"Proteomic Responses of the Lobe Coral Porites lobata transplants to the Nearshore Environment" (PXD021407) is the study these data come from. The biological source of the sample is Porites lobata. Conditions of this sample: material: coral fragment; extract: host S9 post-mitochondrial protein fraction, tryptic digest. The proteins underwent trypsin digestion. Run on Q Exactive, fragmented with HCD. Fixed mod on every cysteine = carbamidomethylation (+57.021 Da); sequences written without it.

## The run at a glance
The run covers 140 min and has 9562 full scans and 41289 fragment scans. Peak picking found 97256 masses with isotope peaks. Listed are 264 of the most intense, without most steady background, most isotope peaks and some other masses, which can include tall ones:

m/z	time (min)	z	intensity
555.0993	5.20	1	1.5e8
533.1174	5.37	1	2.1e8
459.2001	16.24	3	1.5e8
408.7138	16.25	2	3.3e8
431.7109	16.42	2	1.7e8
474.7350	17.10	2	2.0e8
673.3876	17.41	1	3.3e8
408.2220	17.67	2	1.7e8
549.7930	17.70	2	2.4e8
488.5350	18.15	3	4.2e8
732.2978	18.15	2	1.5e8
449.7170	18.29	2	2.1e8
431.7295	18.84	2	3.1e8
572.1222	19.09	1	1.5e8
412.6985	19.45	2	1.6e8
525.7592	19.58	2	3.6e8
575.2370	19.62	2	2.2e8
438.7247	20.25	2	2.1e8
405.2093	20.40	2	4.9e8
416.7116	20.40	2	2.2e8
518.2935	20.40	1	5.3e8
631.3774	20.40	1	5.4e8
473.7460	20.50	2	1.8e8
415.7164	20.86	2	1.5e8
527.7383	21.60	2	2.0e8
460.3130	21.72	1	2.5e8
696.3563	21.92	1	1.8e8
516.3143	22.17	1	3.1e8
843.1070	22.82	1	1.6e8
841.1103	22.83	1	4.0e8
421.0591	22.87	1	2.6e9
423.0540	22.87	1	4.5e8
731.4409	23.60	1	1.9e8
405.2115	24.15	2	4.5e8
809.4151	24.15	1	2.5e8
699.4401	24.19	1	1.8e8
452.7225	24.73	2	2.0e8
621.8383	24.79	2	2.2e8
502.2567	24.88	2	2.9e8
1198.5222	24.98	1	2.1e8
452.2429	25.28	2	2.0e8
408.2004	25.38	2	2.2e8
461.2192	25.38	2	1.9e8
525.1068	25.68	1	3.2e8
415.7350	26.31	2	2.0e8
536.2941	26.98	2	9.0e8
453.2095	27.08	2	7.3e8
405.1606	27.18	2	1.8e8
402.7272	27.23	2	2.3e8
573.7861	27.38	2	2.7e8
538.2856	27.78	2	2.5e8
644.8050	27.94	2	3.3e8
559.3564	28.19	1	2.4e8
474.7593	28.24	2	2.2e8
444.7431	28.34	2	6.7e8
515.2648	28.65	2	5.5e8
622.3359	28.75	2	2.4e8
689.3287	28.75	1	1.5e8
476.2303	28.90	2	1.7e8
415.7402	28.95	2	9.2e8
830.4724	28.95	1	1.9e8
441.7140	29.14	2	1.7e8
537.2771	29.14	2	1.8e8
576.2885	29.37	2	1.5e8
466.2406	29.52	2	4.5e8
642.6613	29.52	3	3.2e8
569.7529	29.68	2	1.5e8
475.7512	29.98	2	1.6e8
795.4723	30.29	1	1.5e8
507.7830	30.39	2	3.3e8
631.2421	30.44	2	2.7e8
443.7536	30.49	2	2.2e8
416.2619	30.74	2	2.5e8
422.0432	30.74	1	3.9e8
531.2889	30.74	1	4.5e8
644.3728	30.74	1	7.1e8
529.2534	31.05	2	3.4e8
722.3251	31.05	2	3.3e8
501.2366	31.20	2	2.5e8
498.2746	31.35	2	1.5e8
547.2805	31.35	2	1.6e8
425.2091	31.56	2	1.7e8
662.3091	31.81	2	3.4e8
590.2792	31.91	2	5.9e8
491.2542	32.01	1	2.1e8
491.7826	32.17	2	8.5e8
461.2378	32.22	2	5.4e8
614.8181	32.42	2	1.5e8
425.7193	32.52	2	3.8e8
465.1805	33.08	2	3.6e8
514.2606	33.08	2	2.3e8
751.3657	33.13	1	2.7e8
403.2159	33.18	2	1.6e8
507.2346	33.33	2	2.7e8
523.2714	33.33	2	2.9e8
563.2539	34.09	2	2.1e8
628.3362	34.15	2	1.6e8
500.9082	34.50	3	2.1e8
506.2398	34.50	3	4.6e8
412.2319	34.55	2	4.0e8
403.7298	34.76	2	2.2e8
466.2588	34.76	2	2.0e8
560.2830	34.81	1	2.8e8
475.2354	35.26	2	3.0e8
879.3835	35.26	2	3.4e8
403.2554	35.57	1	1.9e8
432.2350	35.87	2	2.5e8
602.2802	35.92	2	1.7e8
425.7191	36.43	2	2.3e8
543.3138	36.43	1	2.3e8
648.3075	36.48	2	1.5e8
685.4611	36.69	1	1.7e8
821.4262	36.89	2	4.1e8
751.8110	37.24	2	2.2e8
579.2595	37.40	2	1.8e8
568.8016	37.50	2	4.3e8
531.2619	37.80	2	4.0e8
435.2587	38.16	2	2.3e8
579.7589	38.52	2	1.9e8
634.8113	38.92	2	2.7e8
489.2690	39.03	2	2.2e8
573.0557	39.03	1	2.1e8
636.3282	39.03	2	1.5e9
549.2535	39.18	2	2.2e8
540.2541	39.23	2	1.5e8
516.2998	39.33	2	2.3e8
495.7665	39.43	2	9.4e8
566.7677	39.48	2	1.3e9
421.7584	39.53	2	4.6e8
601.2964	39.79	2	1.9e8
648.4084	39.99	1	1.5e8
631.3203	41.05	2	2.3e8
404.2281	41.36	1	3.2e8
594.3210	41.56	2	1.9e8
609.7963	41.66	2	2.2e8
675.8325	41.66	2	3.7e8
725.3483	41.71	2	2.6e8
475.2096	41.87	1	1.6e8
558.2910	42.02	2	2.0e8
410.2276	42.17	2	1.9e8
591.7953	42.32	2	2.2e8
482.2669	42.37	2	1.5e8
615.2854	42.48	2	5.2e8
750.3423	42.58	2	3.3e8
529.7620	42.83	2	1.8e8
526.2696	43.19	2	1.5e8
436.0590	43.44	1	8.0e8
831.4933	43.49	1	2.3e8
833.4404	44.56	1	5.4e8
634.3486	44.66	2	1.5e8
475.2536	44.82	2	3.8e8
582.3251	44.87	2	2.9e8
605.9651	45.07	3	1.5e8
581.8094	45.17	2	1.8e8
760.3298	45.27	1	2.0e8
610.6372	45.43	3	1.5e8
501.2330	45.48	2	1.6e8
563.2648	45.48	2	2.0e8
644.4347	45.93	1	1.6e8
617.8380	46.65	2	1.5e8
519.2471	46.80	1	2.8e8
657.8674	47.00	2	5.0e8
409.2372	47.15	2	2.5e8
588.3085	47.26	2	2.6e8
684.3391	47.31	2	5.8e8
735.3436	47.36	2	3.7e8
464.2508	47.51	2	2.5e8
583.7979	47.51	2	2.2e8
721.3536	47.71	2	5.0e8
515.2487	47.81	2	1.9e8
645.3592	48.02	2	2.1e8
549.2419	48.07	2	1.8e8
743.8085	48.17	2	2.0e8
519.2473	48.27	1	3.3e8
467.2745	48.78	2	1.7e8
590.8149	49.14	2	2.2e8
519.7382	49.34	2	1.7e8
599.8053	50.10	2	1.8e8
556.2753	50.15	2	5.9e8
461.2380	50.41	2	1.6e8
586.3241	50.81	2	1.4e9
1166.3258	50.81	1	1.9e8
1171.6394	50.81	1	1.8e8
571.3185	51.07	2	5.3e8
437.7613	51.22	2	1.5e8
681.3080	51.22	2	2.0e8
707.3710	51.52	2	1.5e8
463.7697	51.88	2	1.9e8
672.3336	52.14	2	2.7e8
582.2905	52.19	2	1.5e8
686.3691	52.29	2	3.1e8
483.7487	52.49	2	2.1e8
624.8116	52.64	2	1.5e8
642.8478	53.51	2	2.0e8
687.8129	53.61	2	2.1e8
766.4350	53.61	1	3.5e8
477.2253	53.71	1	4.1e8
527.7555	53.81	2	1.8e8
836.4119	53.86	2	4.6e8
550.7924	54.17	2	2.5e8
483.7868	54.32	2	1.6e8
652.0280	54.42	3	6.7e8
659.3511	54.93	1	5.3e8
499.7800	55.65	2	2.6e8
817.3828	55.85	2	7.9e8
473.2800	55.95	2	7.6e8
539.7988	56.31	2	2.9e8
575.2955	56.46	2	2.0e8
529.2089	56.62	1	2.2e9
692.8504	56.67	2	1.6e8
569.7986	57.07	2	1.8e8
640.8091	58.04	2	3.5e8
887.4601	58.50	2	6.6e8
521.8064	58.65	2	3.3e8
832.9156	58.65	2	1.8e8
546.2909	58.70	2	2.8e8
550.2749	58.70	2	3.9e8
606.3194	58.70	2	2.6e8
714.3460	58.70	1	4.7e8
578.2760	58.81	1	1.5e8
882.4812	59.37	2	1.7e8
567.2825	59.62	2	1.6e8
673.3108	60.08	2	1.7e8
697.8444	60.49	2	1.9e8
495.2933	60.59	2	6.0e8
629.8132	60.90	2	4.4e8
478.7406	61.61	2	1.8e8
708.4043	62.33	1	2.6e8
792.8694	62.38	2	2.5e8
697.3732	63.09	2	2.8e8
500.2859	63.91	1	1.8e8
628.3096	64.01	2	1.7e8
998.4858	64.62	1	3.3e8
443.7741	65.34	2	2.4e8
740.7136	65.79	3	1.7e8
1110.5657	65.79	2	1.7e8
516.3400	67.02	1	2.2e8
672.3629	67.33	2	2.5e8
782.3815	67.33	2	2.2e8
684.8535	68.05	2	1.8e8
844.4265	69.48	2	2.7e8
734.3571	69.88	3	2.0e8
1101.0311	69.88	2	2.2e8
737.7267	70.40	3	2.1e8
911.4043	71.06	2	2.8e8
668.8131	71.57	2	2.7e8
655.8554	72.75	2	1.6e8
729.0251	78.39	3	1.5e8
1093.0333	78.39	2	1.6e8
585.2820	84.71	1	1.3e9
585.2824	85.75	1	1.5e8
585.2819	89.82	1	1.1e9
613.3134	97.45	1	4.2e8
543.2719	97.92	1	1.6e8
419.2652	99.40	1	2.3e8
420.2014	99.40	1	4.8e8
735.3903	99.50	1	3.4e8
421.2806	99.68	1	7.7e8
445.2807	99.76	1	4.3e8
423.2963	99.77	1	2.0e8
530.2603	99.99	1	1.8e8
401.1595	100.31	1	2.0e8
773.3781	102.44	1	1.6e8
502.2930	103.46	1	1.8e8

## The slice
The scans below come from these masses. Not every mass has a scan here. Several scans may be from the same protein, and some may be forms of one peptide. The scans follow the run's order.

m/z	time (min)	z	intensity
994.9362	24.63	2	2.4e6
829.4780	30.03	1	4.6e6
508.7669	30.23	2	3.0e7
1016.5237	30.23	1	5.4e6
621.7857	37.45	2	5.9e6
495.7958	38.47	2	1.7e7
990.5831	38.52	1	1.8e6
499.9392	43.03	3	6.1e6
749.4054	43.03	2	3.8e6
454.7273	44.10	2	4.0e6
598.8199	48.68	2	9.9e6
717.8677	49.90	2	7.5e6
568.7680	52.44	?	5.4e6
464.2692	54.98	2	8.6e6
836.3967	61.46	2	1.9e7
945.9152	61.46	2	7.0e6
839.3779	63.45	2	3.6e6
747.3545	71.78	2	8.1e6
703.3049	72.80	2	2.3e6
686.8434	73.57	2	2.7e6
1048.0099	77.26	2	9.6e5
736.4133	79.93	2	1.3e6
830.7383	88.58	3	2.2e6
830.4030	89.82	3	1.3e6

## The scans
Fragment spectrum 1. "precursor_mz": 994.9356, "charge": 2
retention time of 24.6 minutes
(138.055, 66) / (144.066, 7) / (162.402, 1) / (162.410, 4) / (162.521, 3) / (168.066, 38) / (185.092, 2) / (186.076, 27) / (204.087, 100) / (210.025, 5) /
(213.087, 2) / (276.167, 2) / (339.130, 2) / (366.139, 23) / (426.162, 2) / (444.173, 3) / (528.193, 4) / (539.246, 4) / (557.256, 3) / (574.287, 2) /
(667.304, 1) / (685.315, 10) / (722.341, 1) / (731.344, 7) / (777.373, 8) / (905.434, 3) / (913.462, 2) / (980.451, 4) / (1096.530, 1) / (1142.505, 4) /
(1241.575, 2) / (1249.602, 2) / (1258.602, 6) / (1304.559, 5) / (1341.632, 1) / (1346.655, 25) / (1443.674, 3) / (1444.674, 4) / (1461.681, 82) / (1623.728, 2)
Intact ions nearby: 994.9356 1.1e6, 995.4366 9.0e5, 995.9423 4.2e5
Fragment assignments: y2 (276.17), b2 (213.09), b5 (444.17), b6 (557.26), b7 (685.32), b4-H2O (339.13), b5-H2O (426.16), b6-H2O (539.25), b7-H2O (667.30), a2 (185.09), oxonium HexNAc fragment (138.06), oxonium HexNAc fragment (144.07), oxonium HexNAc-2H2O (168.07), oxonium HexNAc-H2O (186.08), oxonium HexNAc (204.09), oxonium HexHexNAc (366.14), oxonium Hex2HexNAc (528.19), Y1^2+ (731.34), Y0 (1258.60), Y1 (1461.68)
Plausible peptides:
1. DPSGSLQPN(+730.26)STR, probability 90%
Source protein: Alpha-galactosidase (PLOB_00018792, A0ABN8NHK6)

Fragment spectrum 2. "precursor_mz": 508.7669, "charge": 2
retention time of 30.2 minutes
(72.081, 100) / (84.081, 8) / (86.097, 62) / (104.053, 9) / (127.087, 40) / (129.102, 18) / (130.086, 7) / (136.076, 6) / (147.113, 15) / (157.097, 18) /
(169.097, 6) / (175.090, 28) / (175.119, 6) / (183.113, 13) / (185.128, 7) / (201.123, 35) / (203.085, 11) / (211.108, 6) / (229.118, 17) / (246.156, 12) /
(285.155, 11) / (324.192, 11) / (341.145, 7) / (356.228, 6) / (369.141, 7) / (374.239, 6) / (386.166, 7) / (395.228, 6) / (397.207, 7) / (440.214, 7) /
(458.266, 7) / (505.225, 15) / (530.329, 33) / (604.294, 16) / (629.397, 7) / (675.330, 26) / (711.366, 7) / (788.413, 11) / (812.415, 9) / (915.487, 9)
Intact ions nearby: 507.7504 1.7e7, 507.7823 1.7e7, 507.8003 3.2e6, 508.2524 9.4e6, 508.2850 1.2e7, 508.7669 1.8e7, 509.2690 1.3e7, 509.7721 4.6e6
Fragment assignments: y1 (147.11), y4 (505.23), y5 (604.29), y6 (675.33), y7 (788.41), b2 (229.12), y1-H2O (129.10), y1-NH3 (130.09), b2-H2O (211.11), b3-H2O (324.19), b4-H2O (395.23), a2 (201.12), internal-IA (185.13), immonium V (72.08), immonium K-NH3 (84.08), immonium L/I (86.10)
Plausible peptides:
1. EVIAVDQDK, probability 99%
Source protein: Alpha-galactosidase (PLOB_00018792, A0ABN8NHK6)
Likely also present: VGDNVGVQVK (2+, m/z 507.78): b2 (157.10), y3 (374.24), b4 (386.17), y5 (530.33), y6 (629.40), y9 (915.49)

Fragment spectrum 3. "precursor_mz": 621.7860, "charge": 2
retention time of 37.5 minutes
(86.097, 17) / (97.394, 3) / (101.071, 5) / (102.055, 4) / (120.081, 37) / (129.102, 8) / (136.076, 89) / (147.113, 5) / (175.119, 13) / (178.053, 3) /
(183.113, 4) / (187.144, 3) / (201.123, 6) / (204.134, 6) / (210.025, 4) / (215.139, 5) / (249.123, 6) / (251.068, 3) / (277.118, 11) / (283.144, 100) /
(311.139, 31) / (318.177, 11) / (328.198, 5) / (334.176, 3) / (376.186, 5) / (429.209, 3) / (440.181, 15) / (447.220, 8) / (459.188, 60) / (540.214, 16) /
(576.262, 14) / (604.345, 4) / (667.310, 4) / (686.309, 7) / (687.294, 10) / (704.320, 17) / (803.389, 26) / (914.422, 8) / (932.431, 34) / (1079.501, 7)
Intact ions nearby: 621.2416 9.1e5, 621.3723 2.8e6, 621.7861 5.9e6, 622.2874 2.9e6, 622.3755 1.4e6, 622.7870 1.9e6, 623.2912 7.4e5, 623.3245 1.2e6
Fragment assignments: y1 (147.11), y2 (204.13), y3 (318.18), y4 (447.22), y5 (576.26), y6 (704.32), y7 (803.39), y8 (932.43), y9 (1079.50), b2 (311.14), b3 (440.18), b5 (667.31), y1-H2O (129.10), y4-H2O (429.21), y6-H2O (686.31), y6-NH3 (687.29), y8-H2O (914.42), a2 (283.14), internal-FE-CO (249.12), internal-FE (277.12), internal-FEV (376.19), immonium Q (101.07), immonium E (102.06), immonium F (120.08), immonium Y (136.08)
Plausible peptides:
1. YFEVQEENGK, probability 99%
Source protein: coproporphyrinogen oxidase (PLOB_00047456, A0ABN8PUG4)

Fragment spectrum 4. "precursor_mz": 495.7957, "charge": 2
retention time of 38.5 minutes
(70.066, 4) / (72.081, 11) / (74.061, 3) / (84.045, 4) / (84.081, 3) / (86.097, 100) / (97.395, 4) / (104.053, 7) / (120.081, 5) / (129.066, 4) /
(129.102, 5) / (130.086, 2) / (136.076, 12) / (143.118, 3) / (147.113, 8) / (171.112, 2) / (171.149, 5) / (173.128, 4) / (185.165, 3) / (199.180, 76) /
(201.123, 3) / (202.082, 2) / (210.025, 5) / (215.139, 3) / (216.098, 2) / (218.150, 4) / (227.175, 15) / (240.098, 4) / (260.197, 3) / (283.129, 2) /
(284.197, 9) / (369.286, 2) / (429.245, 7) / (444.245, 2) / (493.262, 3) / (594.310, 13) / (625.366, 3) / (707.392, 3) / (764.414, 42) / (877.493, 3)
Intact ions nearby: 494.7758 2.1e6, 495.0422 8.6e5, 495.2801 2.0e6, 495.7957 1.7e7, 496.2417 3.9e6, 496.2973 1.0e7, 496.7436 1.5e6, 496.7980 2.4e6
Fragment assignments: y1 (147.11), y2 (218.15), y5 (493.26), y6 (594.31), y7 (707.39), y8 (764.41), y9 (877.49), b2 (227.18), b3 (284.20), y1-H2O (129.10), y1-NH3 (130.09), y2-NH3 (201.12), a2 (199.18), internal-IG-CO (143.12), internal-IG (171.11), internal-IT (215.14), immonium T (74.06), immonium K-NH3 (84.08), immonium L/I (86.10)
Plausible peptides:
1. LIGITSSTAK, probability 99%
Source protein: Alpha-galactosidase (PLOB_00018792, A0ABN8NHK6)

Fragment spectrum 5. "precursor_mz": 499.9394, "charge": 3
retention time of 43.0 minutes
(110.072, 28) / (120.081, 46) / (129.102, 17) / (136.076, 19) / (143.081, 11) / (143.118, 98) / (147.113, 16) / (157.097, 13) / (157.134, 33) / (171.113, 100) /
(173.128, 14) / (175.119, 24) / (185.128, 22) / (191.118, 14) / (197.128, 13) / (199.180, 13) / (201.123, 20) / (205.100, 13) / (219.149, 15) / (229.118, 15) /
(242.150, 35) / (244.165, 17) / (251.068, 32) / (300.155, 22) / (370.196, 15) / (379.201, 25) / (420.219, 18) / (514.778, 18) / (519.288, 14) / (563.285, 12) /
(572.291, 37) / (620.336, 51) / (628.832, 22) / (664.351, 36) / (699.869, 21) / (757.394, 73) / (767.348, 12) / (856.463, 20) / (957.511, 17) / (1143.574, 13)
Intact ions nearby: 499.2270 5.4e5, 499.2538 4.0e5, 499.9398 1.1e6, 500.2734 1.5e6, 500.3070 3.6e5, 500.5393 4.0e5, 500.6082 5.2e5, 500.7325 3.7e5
Fragment assignments: y1 (175.12), y4 (420.22), y5 (519.29), y6 (620.34), y7 (757.39), y7^2+ (379.20), y8 (856.46), y9 (957.51), y10^2+ (514.78), y11 (1143.57), y11^2+ (572.29), y12^2+ (628.83), y13^2+ (664.35), y14^2+ (699.87), b2 (171.11), b3 (242.15), y7-H2O^2+ (370.20), y11-H2O^2+ (563.29), a2 (143.12), internal-AA (143.08), internal-AL-CO (157.13), internal-TV-CO (173.13), internal-AL (185.13), internal-TV (201.12), internal-LD (229.12), internal-ALD (300.16), immonium H (110.07)
Plausible peptides:
1. VAALDATVHTVSASR, probability 99%
Source protein: protein disulfide-isomerase (PLOB_00043768, A0ABN8PLF8)

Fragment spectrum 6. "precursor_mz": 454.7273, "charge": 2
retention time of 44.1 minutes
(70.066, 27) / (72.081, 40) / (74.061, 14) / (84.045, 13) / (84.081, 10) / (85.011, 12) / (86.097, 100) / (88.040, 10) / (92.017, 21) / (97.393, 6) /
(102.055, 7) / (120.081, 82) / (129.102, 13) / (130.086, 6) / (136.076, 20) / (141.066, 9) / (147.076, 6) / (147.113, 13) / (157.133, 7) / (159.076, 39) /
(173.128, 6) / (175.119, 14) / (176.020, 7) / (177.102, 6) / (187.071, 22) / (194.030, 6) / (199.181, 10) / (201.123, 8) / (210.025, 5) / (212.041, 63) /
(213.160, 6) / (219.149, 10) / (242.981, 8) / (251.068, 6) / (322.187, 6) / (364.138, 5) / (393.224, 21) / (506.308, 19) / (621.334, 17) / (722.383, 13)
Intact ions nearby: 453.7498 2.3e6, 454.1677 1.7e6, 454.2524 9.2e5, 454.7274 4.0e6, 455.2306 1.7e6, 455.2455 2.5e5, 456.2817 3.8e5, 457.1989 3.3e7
Fragment assignments: y1 (175.12), y2 (322.19), y3 (393.22), y4 (506.31), y5 (621.33), y6 (722.38), b2 (187.07), a1 (88.04), a2 (159.08), immonium T (74.06), immonium L/I (86.10), immonium F (120.08)
Plausible peptides:
1. DATDIAFR, probability 98%
Source protein: C-type lectin domain-containing protein (PLOB_00002768, A0ABN8N8H6)

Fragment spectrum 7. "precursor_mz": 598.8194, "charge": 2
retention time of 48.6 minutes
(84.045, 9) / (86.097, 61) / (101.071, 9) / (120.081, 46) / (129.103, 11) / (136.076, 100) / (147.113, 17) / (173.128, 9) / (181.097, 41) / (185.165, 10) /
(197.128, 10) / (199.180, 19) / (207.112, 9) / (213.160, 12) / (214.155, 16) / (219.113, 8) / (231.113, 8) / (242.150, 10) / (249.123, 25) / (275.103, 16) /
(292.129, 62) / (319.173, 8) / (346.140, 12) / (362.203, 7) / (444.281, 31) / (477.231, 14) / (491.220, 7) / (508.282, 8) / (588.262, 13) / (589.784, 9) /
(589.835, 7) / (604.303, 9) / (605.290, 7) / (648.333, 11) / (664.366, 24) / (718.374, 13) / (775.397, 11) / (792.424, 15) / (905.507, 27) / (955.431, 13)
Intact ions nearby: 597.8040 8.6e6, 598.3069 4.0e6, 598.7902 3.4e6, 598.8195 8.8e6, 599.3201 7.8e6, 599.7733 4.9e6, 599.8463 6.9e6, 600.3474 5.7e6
Fragment assignments: y1 (147.11), y4 (444.28), y6 (664.37), y7 (792.42), y8 (905.51), b2 (292.13), y1-H2O (129.10), y7-NH3 (775.40), y9-H2O^2+ (508.28), b2-NH3 (275.10), internal-QI-CO (214.16), internal-QI (242.15), immonium Q-NH3 (84.05), immonium L/I (86.10), immonium Q (101.07), immonium Y (136.08)
Plausible peptides:
1. YQIQGYPSIK, probability 99%
Source protein: protein disulfide-isomerase (PLOB_00043768, A0ABN8PLF8)

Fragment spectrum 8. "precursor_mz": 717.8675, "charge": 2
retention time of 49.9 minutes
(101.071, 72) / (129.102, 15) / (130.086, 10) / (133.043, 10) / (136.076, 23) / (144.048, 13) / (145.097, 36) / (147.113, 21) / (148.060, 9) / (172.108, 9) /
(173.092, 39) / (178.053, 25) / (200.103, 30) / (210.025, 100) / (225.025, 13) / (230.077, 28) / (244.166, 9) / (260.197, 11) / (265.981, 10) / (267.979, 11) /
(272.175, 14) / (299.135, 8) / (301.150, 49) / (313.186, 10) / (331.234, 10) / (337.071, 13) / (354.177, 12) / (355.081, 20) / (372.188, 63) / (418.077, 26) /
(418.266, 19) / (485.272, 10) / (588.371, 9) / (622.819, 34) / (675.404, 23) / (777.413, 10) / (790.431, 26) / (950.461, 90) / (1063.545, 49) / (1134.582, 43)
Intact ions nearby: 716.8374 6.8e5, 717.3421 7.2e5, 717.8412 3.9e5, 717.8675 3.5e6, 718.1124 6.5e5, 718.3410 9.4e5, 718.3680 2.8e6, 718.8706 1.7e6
Fragment assignments: y1 (147.11), y2 (260.20), y3 (331.23), y4 (418.27), y6 (588.37), y7 (675.40), y8 (790.43), y9 (950.46), y10 (1063.55), y11 (1134.58), b2 (173.09), b3 (301.15), b4 (372.19), b5 (485.27), y1-H2O (129.10), y1-NH3 (130.09), y12-H2O^2+ (622.82), b4-H2O (354.18), a2 (145.10), internal-AQ-CO (172.11), internal-AQ (200.10), internal-QAI (313.19), immonium Q (101.07), immonium C(cam) (133.04)
Plausible peptides:
1. TAQAICDSGLSALK, probability 99%
Source protein: protein disulfide-isomerase (PLOB_00043768, A0ABN8PLF8)

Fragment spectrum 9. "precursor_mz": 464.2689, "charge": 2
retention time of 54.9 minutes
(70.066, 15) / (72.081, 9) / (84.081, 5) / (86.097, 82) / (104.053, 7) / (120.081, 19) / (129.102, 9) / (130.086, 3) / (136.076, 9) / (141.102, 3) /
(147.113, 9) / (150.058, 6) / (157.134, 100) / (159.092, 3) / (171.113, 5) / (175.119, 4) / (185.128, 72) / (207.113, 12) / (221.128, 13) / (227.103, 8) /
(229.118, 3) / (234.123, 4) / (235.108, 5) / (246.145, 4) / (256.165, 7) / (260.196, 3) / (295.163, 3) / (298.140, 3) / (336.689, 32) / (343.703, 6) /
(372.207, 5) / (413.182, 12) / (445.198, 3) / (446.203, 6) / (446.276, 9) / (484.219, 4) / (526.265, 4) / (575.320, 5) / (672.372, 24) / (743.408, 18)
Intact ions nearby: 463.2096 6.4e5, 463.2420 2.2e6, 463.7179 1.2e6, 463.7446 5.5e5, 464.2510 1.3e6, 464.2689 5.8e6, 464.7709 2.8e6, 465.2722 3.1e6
Fragment assignments: y1 (147.11), y2 (260.20), y3 (446.28), y4 (575.32), y5 (672.37), y5^2+ (336.69), y6 (743.41), y6^2+ (372.21), b2 (185.13), b3 (256.17), y1-H2O (129.10), y1-NH3 (130.09), a2 (157.13), internal-PE (227.10), internal-APE (298.14), internal-PEW (413.18), internal-APEW (484.22), internal-PEWI (526.27), immonium P (70.07), immonium K-NH3 (84.08), immonium L/I (86.10), immonium W (159.09)
Plausible peptides:
1. ALAPEWIK, probability 90%
Source protein: protein disulfide-isomerase (PLOB_00043768, A0ABN8PLF8)

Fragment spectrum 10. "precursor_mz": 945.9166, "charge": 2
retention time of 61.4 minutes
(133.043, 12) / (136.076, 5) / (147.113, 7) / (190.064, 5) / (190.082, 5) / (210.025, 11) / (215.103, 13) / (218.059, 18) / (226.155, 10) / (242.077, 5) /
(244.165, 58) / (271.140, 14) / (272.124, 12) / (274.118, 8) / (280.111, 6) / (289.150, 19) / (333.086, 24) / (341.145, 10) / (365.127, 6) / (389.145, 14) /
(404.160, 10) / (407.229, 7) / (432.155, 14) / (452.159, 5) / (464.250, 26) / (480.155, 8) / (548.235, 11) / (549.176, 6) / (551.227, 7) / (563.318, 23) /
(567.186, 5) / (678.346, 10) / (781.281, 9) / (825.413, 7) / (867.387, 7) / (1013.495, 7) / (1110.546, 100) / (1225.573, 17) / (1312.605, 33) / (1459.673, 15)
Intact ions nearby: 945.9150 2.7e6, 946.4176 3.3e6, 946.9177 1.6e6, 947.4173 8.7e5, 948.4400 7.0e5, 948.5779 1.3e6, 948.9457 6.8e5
Fragment assignments: y1 (147.11), y2 (244.17), y3 (407.23), y4 (464.25), y5 (563.32), y6 (678.35), y7 (825.41), y9 (1013.50), y10 (1110.55), y11 (1225.57), y12 (1312.61), y13 (1459.67), b2 (215.10), b3 (272.12), b4 (432.16), b7 (781.28), y2-H2O (226.16), a4 (404.16), internal-GC-CO (190.06), internal-GC (218.06), internal-DGC (333.09), internal-GCF (365.13), internal-GCFS (452.16), internal-DGCF (480.16), internal-PSTFD (548.24), immonium C(cam) (133.04), immonium Y (136.08)
Plausible peptides:
1. VDGCFSDPSTFDVGYPK, probability 99%
Source protein: Alpha-galactosidase (PLOB_00018792, A0ABN8NHK6)

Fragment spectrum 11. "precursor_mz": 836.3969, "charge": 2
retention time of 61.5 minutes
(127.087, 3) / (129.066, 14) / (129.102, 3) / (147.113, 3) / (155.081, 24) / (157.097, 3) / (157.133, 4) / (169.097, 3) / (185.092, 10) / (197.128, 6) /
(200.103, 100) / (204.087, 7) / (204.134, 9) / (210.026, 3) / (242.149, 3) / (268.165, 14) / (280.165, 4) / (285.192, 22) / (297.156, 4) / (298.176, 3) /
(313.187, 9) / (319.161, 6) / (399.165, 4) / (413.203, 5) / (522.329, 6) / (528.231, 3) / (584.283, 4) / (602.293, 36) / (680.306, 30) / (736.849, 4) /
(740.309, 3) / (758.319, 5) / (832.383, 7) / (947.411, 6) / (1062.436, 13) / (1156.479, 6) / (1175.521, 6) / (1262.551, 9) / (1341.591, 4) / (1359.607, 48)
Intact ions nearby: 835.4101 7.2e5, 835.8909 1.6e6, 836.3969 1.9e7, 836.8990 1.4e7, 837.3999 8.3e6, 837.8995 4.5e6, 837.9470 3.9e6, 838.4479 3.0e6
Fragment assignments: y1 (147.11), y2 (204.13), y3 (319.16), y5 (602.29), y7 (832.38), y8 (947.41), y9 (1062.44), y10 (1175.52), y11 (1262.55), y12 (1359.61), y12^2+ (680.31), y13^2+ (736.85), b2 (129.07), b3 (200.10), b4 (313.19), y1-H2O (129.10), y5-H2O (584.28), y12-H2O (1341.59), a4 (285.19), internal-PS-CO (157.10), internal-PS (185.09), internal-LPS-H2O (280.17), internal-LPS (298.18), internal-PWD (399.17), internal-PSID (413.20), internal-PSIDD (528.23)
Plausible peptides:
1. GAALPSIDDTEPWDGK, probability 99%
Source protein: protein disulfide-isomerase (PLOB_00043768, A0ABN8PLF8)

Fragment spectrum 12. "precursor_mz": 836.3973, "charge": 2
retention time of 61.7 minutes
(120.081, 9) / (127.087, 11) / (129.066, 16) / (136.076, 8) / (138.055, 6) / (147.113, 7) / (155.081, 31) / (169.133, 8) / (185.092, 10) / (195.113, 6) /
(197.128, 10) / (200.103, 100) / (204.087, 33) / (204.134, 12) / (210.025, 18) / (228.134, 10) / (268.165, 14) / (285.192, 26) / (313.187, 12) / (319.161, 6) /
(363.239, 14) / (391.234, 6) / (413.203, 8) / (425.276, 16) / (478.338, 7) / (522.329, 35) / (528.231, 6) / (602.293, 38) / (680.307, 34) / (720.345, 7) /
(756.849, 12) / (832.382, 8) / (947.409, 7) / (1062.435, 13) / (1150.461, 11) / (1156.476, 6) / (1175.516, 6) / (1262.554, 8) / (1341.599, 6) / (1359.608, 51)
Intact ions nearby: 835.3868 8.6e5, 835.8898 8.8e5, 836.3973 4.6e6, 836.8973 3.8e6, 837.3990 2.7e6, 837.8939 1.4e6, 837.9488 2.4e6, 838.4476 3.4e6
The same precursor as scan 11 and at about the same time. Recurring here: scan 11's y5, y7, y8, y9, y10, y11, y12 and y12^2+.
Fragment assignments: y1 (147.11), y2 (204.13), y3 (319.16), y5 (602.29), y7 (832.38), y8 (947.41), y9 (1062.44), y10 (1175.52), y11 (1262.55), y12 (1359.61), y12^2+ (680.31), b2 (129.07), b3 (200.10), b4 (313.19), y12-H2O (1341.60), a4 (285.19), internal-PS (185.09), internal-PSID (413.20), internal-PSIDD (528.23)
Plausible peptides:
1. GAALPSIDDTEPWDGK, probability 99%
Source protein: protein disulfide-isomerase (PLOB_00043768, A0ABN8PLF8)

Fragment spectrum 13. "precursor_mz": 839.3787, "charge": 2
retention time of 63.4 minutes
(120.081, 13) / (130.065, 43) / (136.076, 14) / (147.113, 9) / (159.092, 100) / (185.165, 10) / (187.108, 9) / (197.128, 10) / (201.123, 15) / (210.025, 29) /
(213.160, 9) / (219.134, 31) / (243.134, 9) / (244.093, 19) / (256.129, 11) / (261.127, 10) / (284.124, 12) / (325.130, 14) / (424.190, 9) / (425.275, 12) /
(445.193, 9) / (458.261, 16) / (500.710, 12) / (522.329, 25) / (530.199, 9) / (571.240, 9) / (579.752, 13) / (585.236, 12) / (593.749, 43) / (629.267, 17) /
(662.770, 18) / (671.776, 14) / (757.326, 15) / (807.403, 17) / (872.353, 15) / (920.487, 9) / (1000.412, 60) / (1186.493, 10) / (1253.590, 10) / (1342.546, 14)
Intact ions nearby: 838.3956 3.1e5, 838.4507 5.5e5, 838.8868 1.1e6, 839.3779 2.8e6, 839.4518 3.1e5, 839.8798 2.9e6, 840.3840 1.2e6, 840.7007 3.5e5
Fragment assignments: y2 (219.13), b4 (530.20), b5 (629.27), b6 (757.33), b7 (872.35), b8 (1000.41), b8^2+ (500.71), b9 (1186.49), b9^2+ (593.75), y2-H2O (201.12), b9-NH3^2+ (585.24), b11-H2O (1342.55), b11-H2O^2+ (671.78), internal-VL-CO (185.17), internal-SV (187.11), internal-VL (213.16), internal-QD (244.09), immonium Y (136.08), immonium W (159.09)
Plausible peptides:
1. NYHDVQDQWSSVLS, probability 99%
Source protein: Alpha-galactosidase (PLOB_00018792, A0ABN8NHK6)

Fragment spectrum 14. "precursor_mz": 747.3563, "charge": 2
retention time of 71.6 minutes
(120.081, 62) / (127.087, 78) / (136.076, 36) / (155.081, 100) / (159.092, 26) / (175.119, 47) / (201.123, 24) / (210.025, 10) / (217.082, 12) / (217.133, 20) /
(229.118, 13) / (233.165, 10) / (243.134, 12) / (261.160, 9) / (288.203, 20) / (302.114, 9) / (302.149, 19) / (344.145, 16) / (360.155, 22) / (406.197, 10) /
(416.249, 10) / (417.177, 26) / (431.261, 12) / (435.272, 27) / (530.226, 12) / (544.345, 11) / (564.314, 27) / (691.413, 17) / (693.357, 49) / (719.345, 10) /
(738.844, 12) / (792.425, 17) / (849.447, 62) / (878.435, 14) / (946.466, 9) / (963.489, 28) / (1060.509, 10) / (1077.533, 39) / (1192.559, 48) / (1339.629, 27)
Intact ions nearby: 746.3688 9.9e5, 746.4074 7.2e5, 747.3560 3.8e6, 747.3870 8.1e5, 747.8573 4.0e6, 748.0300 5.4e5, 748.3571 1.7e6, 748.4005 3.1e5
Fragment assignments: y1 (175.12), y2 (288.20), y3 (435.27), y4 (564.31), y5 (693.36), y6 (792.43), y7 (849.45), y8 (963.49), y9 (1077.53), y10 (1192.56), y11 (1339.63), b2 (155.08), b3 (302.15), b4 (417.18), y8-NH3 (946.47), y9-NH3 (1060.51), a2 (127.09), p-NH3^2+ (738.84), internal-VE-CO (201.12), internal-VE (229.12), internal-FL-CO (233.17), internal-FL (261.16), internal-PFD (360.16), immonium F (120.08)
Plausible peptides:
1. GPFDNNGVEEFLR, probability 99%
Source protein: protein disulfide-isomerase (PLOB_00043768, A0ABN8PLF8)

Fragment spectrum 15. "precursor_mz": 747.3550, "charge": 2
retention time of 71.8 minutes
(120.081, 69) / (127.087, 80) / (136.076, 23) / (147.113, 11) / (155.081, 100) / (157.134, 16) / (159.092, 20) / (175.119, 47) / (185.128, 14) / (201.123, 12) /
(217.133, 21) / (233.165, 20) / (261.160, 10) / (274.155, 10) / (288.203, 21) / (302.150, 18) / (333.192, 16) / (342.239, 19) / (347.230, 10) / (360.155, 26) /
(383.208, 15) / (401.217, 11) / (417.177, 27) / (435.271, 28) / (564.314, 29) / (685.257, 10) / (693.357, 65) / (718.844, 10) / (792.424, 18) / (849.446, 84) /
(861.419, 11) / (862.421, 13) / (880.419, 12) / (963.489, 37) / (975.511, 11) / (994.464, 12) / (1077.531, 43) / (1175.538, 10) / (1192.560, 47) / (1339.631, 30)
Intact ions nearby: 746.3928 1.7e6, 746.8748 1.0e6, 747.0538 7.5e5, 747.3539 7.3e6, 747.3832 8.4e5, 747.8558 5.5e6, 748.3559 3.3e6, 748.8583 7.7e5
The same precursor as scan 14 and at about the same time. The peaks in common include that scan's y4, y5, y6, y7, y8, y9, y10 and y11.
Fragment assignments: y1 (175.12), y2 (288.20), y3 (435.27), y4 (564.31), y5 (693.36), y6 (792.42), y7 (849.45), y8 (963.49), y9 (1077.53), y10 (1192.56), y11 (1339.63), y12^2+ (718.84), b2 (155.08), b3 (302.15), b4 (417.18), y10-NH3 (1175.54), b7-NH3 (685.26), a2 (127.09), a3 (274.16), internal-FL-CO (233.17), internal-FL (261.16), internal-PFD (360.16), immonium F (120.08)
Plausible peptides:
1. GPFDNNGVEEFLR, probability 99%
Source protein: protein disulfide-isomerase (PLOB_00043768, A0ABN8PLF8)

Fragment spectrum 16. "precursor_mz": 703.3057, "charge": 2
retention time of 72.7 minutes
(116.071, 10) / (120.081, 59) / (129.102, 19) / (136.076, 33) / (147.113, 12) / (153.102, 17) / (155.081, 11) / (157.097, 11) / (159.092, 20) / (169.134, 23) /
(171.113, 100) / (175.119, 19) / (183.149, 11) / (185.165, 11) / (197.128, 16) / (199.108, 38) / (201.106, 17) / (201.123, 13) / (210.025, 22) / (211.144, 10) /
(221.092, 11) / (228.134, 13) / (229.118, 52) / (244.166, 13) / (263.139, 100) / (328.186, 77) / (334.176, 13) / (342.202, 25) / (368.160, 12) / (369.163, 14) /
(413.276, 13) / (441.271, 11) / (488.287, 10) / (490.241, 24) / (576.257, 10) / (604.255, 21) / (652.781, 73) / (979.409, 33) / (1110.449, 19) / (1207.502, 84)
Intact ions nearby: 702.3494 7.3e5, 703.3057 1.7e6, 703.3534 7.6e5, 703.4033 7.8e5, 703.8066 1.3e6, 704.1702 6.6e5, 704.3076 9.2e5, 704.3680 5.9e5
Fragment assignments: y1 (175.12), y3 (490.24), y7 (979.41), y8 (1110.45), y9 (1207.50), y9^2+ (604.26), y10^2+ (652.78), b2 (199.11), a2 (171.11), immonium W (159.09)
Plausible peptides:
1. TPPMGWMDWER, probability 95%
Source protein: Alpha-galactosidase (PLOB_00018792, A0ABN8NHK6)

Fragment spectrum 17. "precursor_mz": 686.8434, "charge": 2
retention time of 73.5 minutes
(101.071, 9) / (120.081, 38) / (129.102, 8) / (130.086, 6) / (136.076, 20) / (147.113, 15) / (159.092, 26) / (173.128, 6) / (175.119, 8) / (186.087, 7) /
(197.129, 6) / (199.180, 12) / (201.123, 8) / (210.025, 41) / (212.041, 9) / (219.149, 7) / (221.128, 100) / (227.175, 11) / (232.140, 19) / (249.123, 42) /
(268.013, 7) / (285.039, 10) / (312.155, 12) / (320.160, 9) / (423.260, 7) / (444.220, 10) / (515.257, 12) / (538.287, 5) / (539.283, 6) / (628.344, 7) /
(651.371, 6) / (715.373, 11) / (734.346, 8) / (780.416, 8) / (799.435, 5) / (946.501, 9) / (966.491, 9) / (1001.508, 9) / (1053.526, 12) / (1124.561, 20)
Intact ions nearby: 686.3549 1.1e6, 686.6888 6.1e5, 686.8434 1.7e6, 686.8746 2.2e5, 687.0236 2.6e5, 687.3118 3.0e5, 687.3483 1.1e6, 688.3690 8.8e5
Fragment assignments: y1 (147.11), y3 (423.26), y4 (538.29), y5 (651.37), y6 (780.42), y7 (966.49), y8 (1053.53), y9 (1124.56), b2 (249.12), b3 (320.16), y1-H2O (129.10), y1-NH3 (130.09), a2 (221.13), immonium F (120.08), immonium Y (136.08), immonium W (159.09)
Plausible peptides:
1. TFASWEIDYLK, probability 99%
Source protein: Alpha-galactosidase (PLOB_00018792, A0ABN8NHK6)
Likely also present: GQGQGQLTFPVDLSIAPDGR (3+, m/z 686.02): y1 (175.12), b2 (186.09), y2 (232.14), y4 (444.22), y5 (515.26), y6 (628.34), y7 (715.37)

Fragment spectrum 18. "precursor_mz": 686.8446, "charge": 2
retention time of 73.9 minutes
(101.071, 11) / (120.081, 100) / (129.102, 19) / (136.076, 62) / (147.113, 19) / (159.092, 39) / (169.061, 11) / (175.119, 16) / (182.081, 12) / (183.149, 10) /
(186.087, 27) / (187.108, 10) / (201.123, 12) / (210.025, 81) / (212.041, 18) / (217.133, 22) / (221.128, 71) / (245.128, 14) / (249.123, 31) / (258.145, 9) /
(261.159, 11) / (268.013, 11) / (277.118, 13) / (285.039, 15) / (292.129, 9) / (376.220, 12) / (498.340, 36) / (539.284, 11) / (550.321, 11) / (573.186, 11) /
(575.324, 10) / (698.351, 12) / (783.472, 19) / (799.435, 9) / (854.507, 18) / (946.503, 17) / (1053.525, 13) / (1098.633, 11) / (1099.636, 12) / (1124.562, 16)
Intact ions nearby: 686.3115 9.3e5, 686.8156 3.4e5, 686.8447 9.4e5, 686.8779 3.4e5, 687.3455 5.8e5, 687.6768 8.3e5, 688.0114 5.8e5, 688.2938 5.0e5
The same precursor as scan 17 and at about the same time. Shared peaks include that scan's b2, y1, y8 and y9.
Fragment assignments: y1 (147.11), y8 (1053.53), y9 (1124.56), b2 (249.12), y1-H2O (129.10), a2 (221.13), immonium F (120.08), immonium Y (136.08), immonium W (159.09)
Plausible peptides:
1. TFASWEIDYLK, probability 90%
Source protein: Alpha-galactosidase (PLOB_00018792, A0ABN8NHK6)

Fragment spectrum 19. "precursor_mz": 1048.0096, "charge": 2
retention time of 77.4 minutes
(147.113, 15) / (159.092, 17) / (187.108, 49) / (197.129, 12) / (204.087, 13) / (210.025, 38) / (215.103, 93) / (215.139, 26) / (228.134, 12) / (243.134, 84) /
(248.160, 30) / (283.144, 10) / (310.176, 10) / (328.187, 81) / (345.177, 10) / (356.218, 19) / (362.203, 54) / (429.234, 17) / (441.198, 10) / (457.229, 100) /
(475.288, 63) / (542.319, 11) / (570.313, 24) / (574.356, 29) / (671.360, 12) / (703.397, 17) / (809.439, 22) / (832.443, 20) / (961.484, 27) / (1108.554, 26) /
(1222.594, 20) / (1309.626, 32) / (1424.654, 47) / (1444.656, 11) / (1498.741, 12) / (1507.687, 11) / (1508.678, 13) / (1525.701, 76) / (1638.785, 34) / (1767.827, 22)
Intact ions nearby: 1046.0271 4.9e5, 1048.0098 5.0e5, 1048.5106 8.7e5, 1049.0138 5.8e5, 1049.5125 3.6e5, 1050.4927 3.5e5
Fragment assignments: y1 (147.11), y2 (248.16), y3 (362.20), y4 (475.29), y5 (574.36), y6 (703.40), y7 (832.44), y8 (961.48), y9 (1108.55), y10 (1222.59), y11 (1309.63), y12 (1424.65), y13 (1525.70), y14 (1638.79), y15 (1767.83), b2 (215.10), b3 (328.19), b4 (457.23), b5 (570.31), b6 (671.36), y3-NH3 (345.18), y13-H2O (1507.69), y13-NH3 (1508.68), b3-H2O (310.18), a2 (187.11), a4 (429.23), a5 (542.32), internal-LT-H2O (197.13), internal-LT (215.14), internal-LN (228.13), internal-IE (243.13), internal-IEL (356.22)
Plausible peptides:
1. DVIELTDSNFEEEVLNTK, probability 99%
Source protein: protein disulfide-isomerase (PLOB_00043768, A0ABN8PLF8)

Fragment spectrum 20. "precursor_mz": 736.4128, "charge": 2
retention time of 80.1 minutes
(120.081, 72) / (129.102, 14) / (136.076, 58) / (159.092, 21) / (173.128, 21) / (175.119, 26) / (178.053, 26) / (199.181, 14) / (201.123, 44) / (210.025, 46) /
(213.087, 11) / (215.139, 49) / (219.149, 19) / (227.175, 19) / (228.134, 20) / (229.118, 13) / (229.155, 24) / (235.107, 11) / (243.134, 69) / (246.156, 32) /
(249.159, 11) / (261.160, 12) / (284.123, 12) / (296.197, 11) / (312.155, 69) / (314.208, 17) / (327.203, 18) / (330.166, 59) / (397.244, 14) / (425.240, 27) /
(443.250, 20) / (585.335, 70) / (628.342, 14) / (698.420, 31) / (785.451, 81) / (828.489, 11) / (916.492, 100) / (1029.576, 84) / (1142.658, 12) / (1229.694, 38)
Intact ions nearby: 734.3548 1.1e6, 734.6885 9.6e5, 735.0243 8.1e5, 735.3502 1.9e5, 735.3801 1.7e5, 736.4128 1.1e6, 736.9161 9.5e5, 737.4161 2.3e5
Fragment assignments: y1 (175.12), y2 (246.16), y5 (585.34), y6 (698.42), y7 (785.45), y8 (916.49), y9 (1029.58), y10 (1142.66), y11 (1229.69), b2 (243.13), b3 (330.17), b4 (443.25), b3-H2O (312.16), b4-H2O (425.24), a2 (215.14), internal-SI-CO (173.13), internal-IL-CO (199.18), internal-SI (201.12), internal-IL (227.18), internal-SIL-H2O (296.20), internal-SIL (314.21)
Plausible peptides:
1. IESILMSLPLEAR, probability 99%
Source protein: coproporphyrinogen oxidase (PLOB_00047456, A0ABN8PUG4)

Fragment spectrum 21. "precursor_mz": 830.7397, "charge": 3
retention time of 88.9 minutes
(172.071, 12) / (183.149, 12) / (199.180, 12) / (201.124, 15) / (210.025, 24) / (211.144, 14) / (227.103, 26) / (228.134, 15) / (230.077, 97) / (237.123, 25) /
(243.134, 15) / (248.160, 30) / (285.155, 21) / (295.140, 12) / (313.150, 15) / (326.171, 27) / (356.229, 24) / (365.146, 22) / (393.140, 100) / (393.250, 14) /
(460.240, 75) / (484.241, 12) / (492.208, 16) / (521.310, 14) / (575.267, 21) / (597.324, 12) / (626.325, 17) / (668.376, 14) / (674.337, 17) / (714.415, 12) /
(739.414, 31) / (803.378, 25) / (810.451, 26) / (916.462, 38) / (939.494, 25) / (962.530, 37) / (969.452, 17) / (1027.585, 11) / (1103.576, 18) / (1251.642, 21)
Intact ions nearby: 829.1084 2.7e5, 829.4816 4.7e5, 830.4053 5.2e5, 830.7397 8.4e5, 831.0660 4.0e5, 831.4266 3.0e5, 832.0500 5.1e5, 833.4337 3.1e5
Fragment assignments: y3 (393.25), y4 (521.31), y5 (668.38), y6 (739.41), y7 (810.45), y8 (939.49), y11 (1251.64), y11^2+ (626.33)
Plausible peptides:
1. GVGGIFFDDLDTPSQEAAFQFVK isolated at M+2, probability 90%
Source protein: coproporphyrinogen oxidase (PLOB_00047456, A0ABN8PUG4)
Likely also present: DNYVPEVSAIEQDIIEVDPDTK (3+, m/z 830.40): b2 (230.08), y2 (248.16), b3 (393.14), y4 (460.24), b4 (492.21), y5 (575.27), y6 (674.34), y7 (803.38), y8 (916.46)

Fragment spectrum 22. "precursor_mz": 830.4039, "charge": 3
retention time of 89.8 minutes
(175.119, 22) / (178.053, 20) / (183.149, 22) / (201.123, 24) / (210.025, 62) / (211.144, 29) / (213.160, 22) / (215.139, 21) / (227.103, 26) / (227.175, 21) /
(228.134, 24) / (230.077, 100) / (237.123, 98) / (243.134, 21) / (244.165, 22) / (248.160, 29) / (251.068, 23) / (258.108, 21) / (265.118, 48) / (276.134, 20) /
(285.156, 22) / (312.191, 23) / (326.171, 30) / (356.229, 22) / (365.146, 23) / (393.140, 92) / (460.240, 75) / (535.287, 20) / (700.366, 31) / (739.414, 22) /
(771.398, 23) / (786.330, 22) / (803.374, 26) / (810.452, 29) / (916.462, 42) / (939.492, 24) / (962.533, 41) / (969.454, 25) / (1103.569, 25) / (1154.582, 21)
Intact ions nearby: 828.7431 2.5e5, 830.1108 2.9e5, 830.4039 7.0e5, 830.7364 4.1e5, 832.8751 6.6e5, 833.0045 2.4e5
Fragment assignments: y2 (248.16), y4 (460.24), y7 (803.37), y8 (916.46), b2 (230.08), b3 (393.14), a3 (365.15), internal-VPE (326.17)
Plausible peptides:
1. DNYVPEVSAIEQDIIEVDPDTK, probability 90%
Source protein: Small ribosomal subunit protein eS17 (PLOB_00018772, A0ABN8NIZ5)

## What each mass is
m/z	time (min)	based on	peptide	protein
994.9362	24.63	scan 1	DPSGSLQPN(+730.26)STR	Alpha-galactosidase (A0ABN8NHK6)
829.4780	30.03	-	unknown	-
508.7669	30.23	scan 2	EVIAVDQDK	Alpha-galactosidase (A0ABN8NHK6)
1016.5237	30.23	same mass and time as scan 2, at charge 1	EVIAVDQDK	Alpha-galactosidase (A0ABN8NHK6)
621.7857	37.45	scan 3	YFEVQEENGK	coproporphyrinogen oxidase (A0ABN8PUG4)
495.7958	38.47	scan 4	LIGITSSTAK	Alpha-galactosidase (A0ABN8NHK6)
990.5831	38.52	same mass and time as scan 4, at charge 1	LIGITSSTAK	Alpha-galactosidase (A0ABN8NHK6)
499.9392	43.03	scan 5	VAALDATVHTVSASR	protein disulfide-isomerase (A0ABN8PLF8)
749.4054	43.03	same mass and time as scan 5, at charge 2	VAALDATVHTVSASR	protein disulfide-isomerase (A0ABN8PLF8)
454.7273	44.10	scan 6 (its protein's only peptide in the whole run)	DATDIAFR	C-type lectin domain-containing protein (A0ABN8N8H6) (rests on one peptide)
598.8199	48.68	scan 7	YQIQGYPSIK	protein disulfide-isomerase (A0ABN8PLF8)
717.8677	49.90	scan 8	TAQAICDSGLSALK	protein disulfide-isomerase (A0ABN8PLF8)
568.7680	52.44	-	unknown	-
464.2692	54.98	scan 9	ALAPEWIK	protein disulfide-isomerase (A0ABN8PLF8)
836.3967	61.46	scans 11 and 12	GAALPSIDDTEPWDGK	protein disulfide-isomerase (A0ABN8PLF8)
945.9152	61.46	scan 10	VDGCFSDPSTFDVGYPK	Alpha-galactosidase (A0ABN8NHK6)
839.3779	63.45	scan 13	NYHDVQDQWSSVLS	Alpha-galactosidase (A0ABN8NHK6)
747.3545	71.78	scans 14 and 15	GPFDNNGVEEFLR	protein disulfide-isomerase (A0ABN8PLF8)
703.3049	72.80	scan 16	TPPMGWMDWER	Alpha-galactosidase (A0ABN8NHK6)
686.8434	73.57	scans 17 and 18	TFASWEIDYLK	Alpha-galactosidase (A0ABN8NHK6)
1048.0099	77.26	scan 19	DVIELTDSNFEEEVLNTK	protein disulfide-isomerase (A0ABN8PLF8)
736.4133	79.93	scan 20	IESILMSLPLEAR	coproporphyrinogen oxidase (A0ABN8PUG4)
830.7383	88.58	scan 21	GVGGIFFDDLDTPSQEAAFQFVK isolated at M+2	coproporphyrinogen oxidase (A0ABN8PUG4)
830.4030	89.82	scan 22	DNYVPEVSAIEQDIIEVDPDTK	Small ribosomal subunit protein eS17 (A0ABN8NIZ5)

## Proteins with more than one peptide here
- Scans 1, 2, 4, 10, 13, 16, 17 and 18: 7 peptides of Alpha-galactosidase (PLOB_00018792, A0ABN8NHK6). These scans cover residues 692-702, 754-765, 811-838, 881-894, 968-976 and 1022-1031 of its 1076 residues.
- Scans 3, 20 and 21: 3 peptides of coproporphyrinogen oxidase (PLOB_00047456, A0ABN8PUG4). These scans cover residues 187-196, 257-279 and 338-350 of its 378 residues.
- Scans 5, 7, 8, 9, 11, 12, 14, 15 and 19: 7 peptides of protein disulfide-isomerase (PLOB_00043768, A0ABN8PLF8). These scans cover residues 60-67, 121-134, 166-183, 218-242, 379-391 and 405-420 of its 448 residues.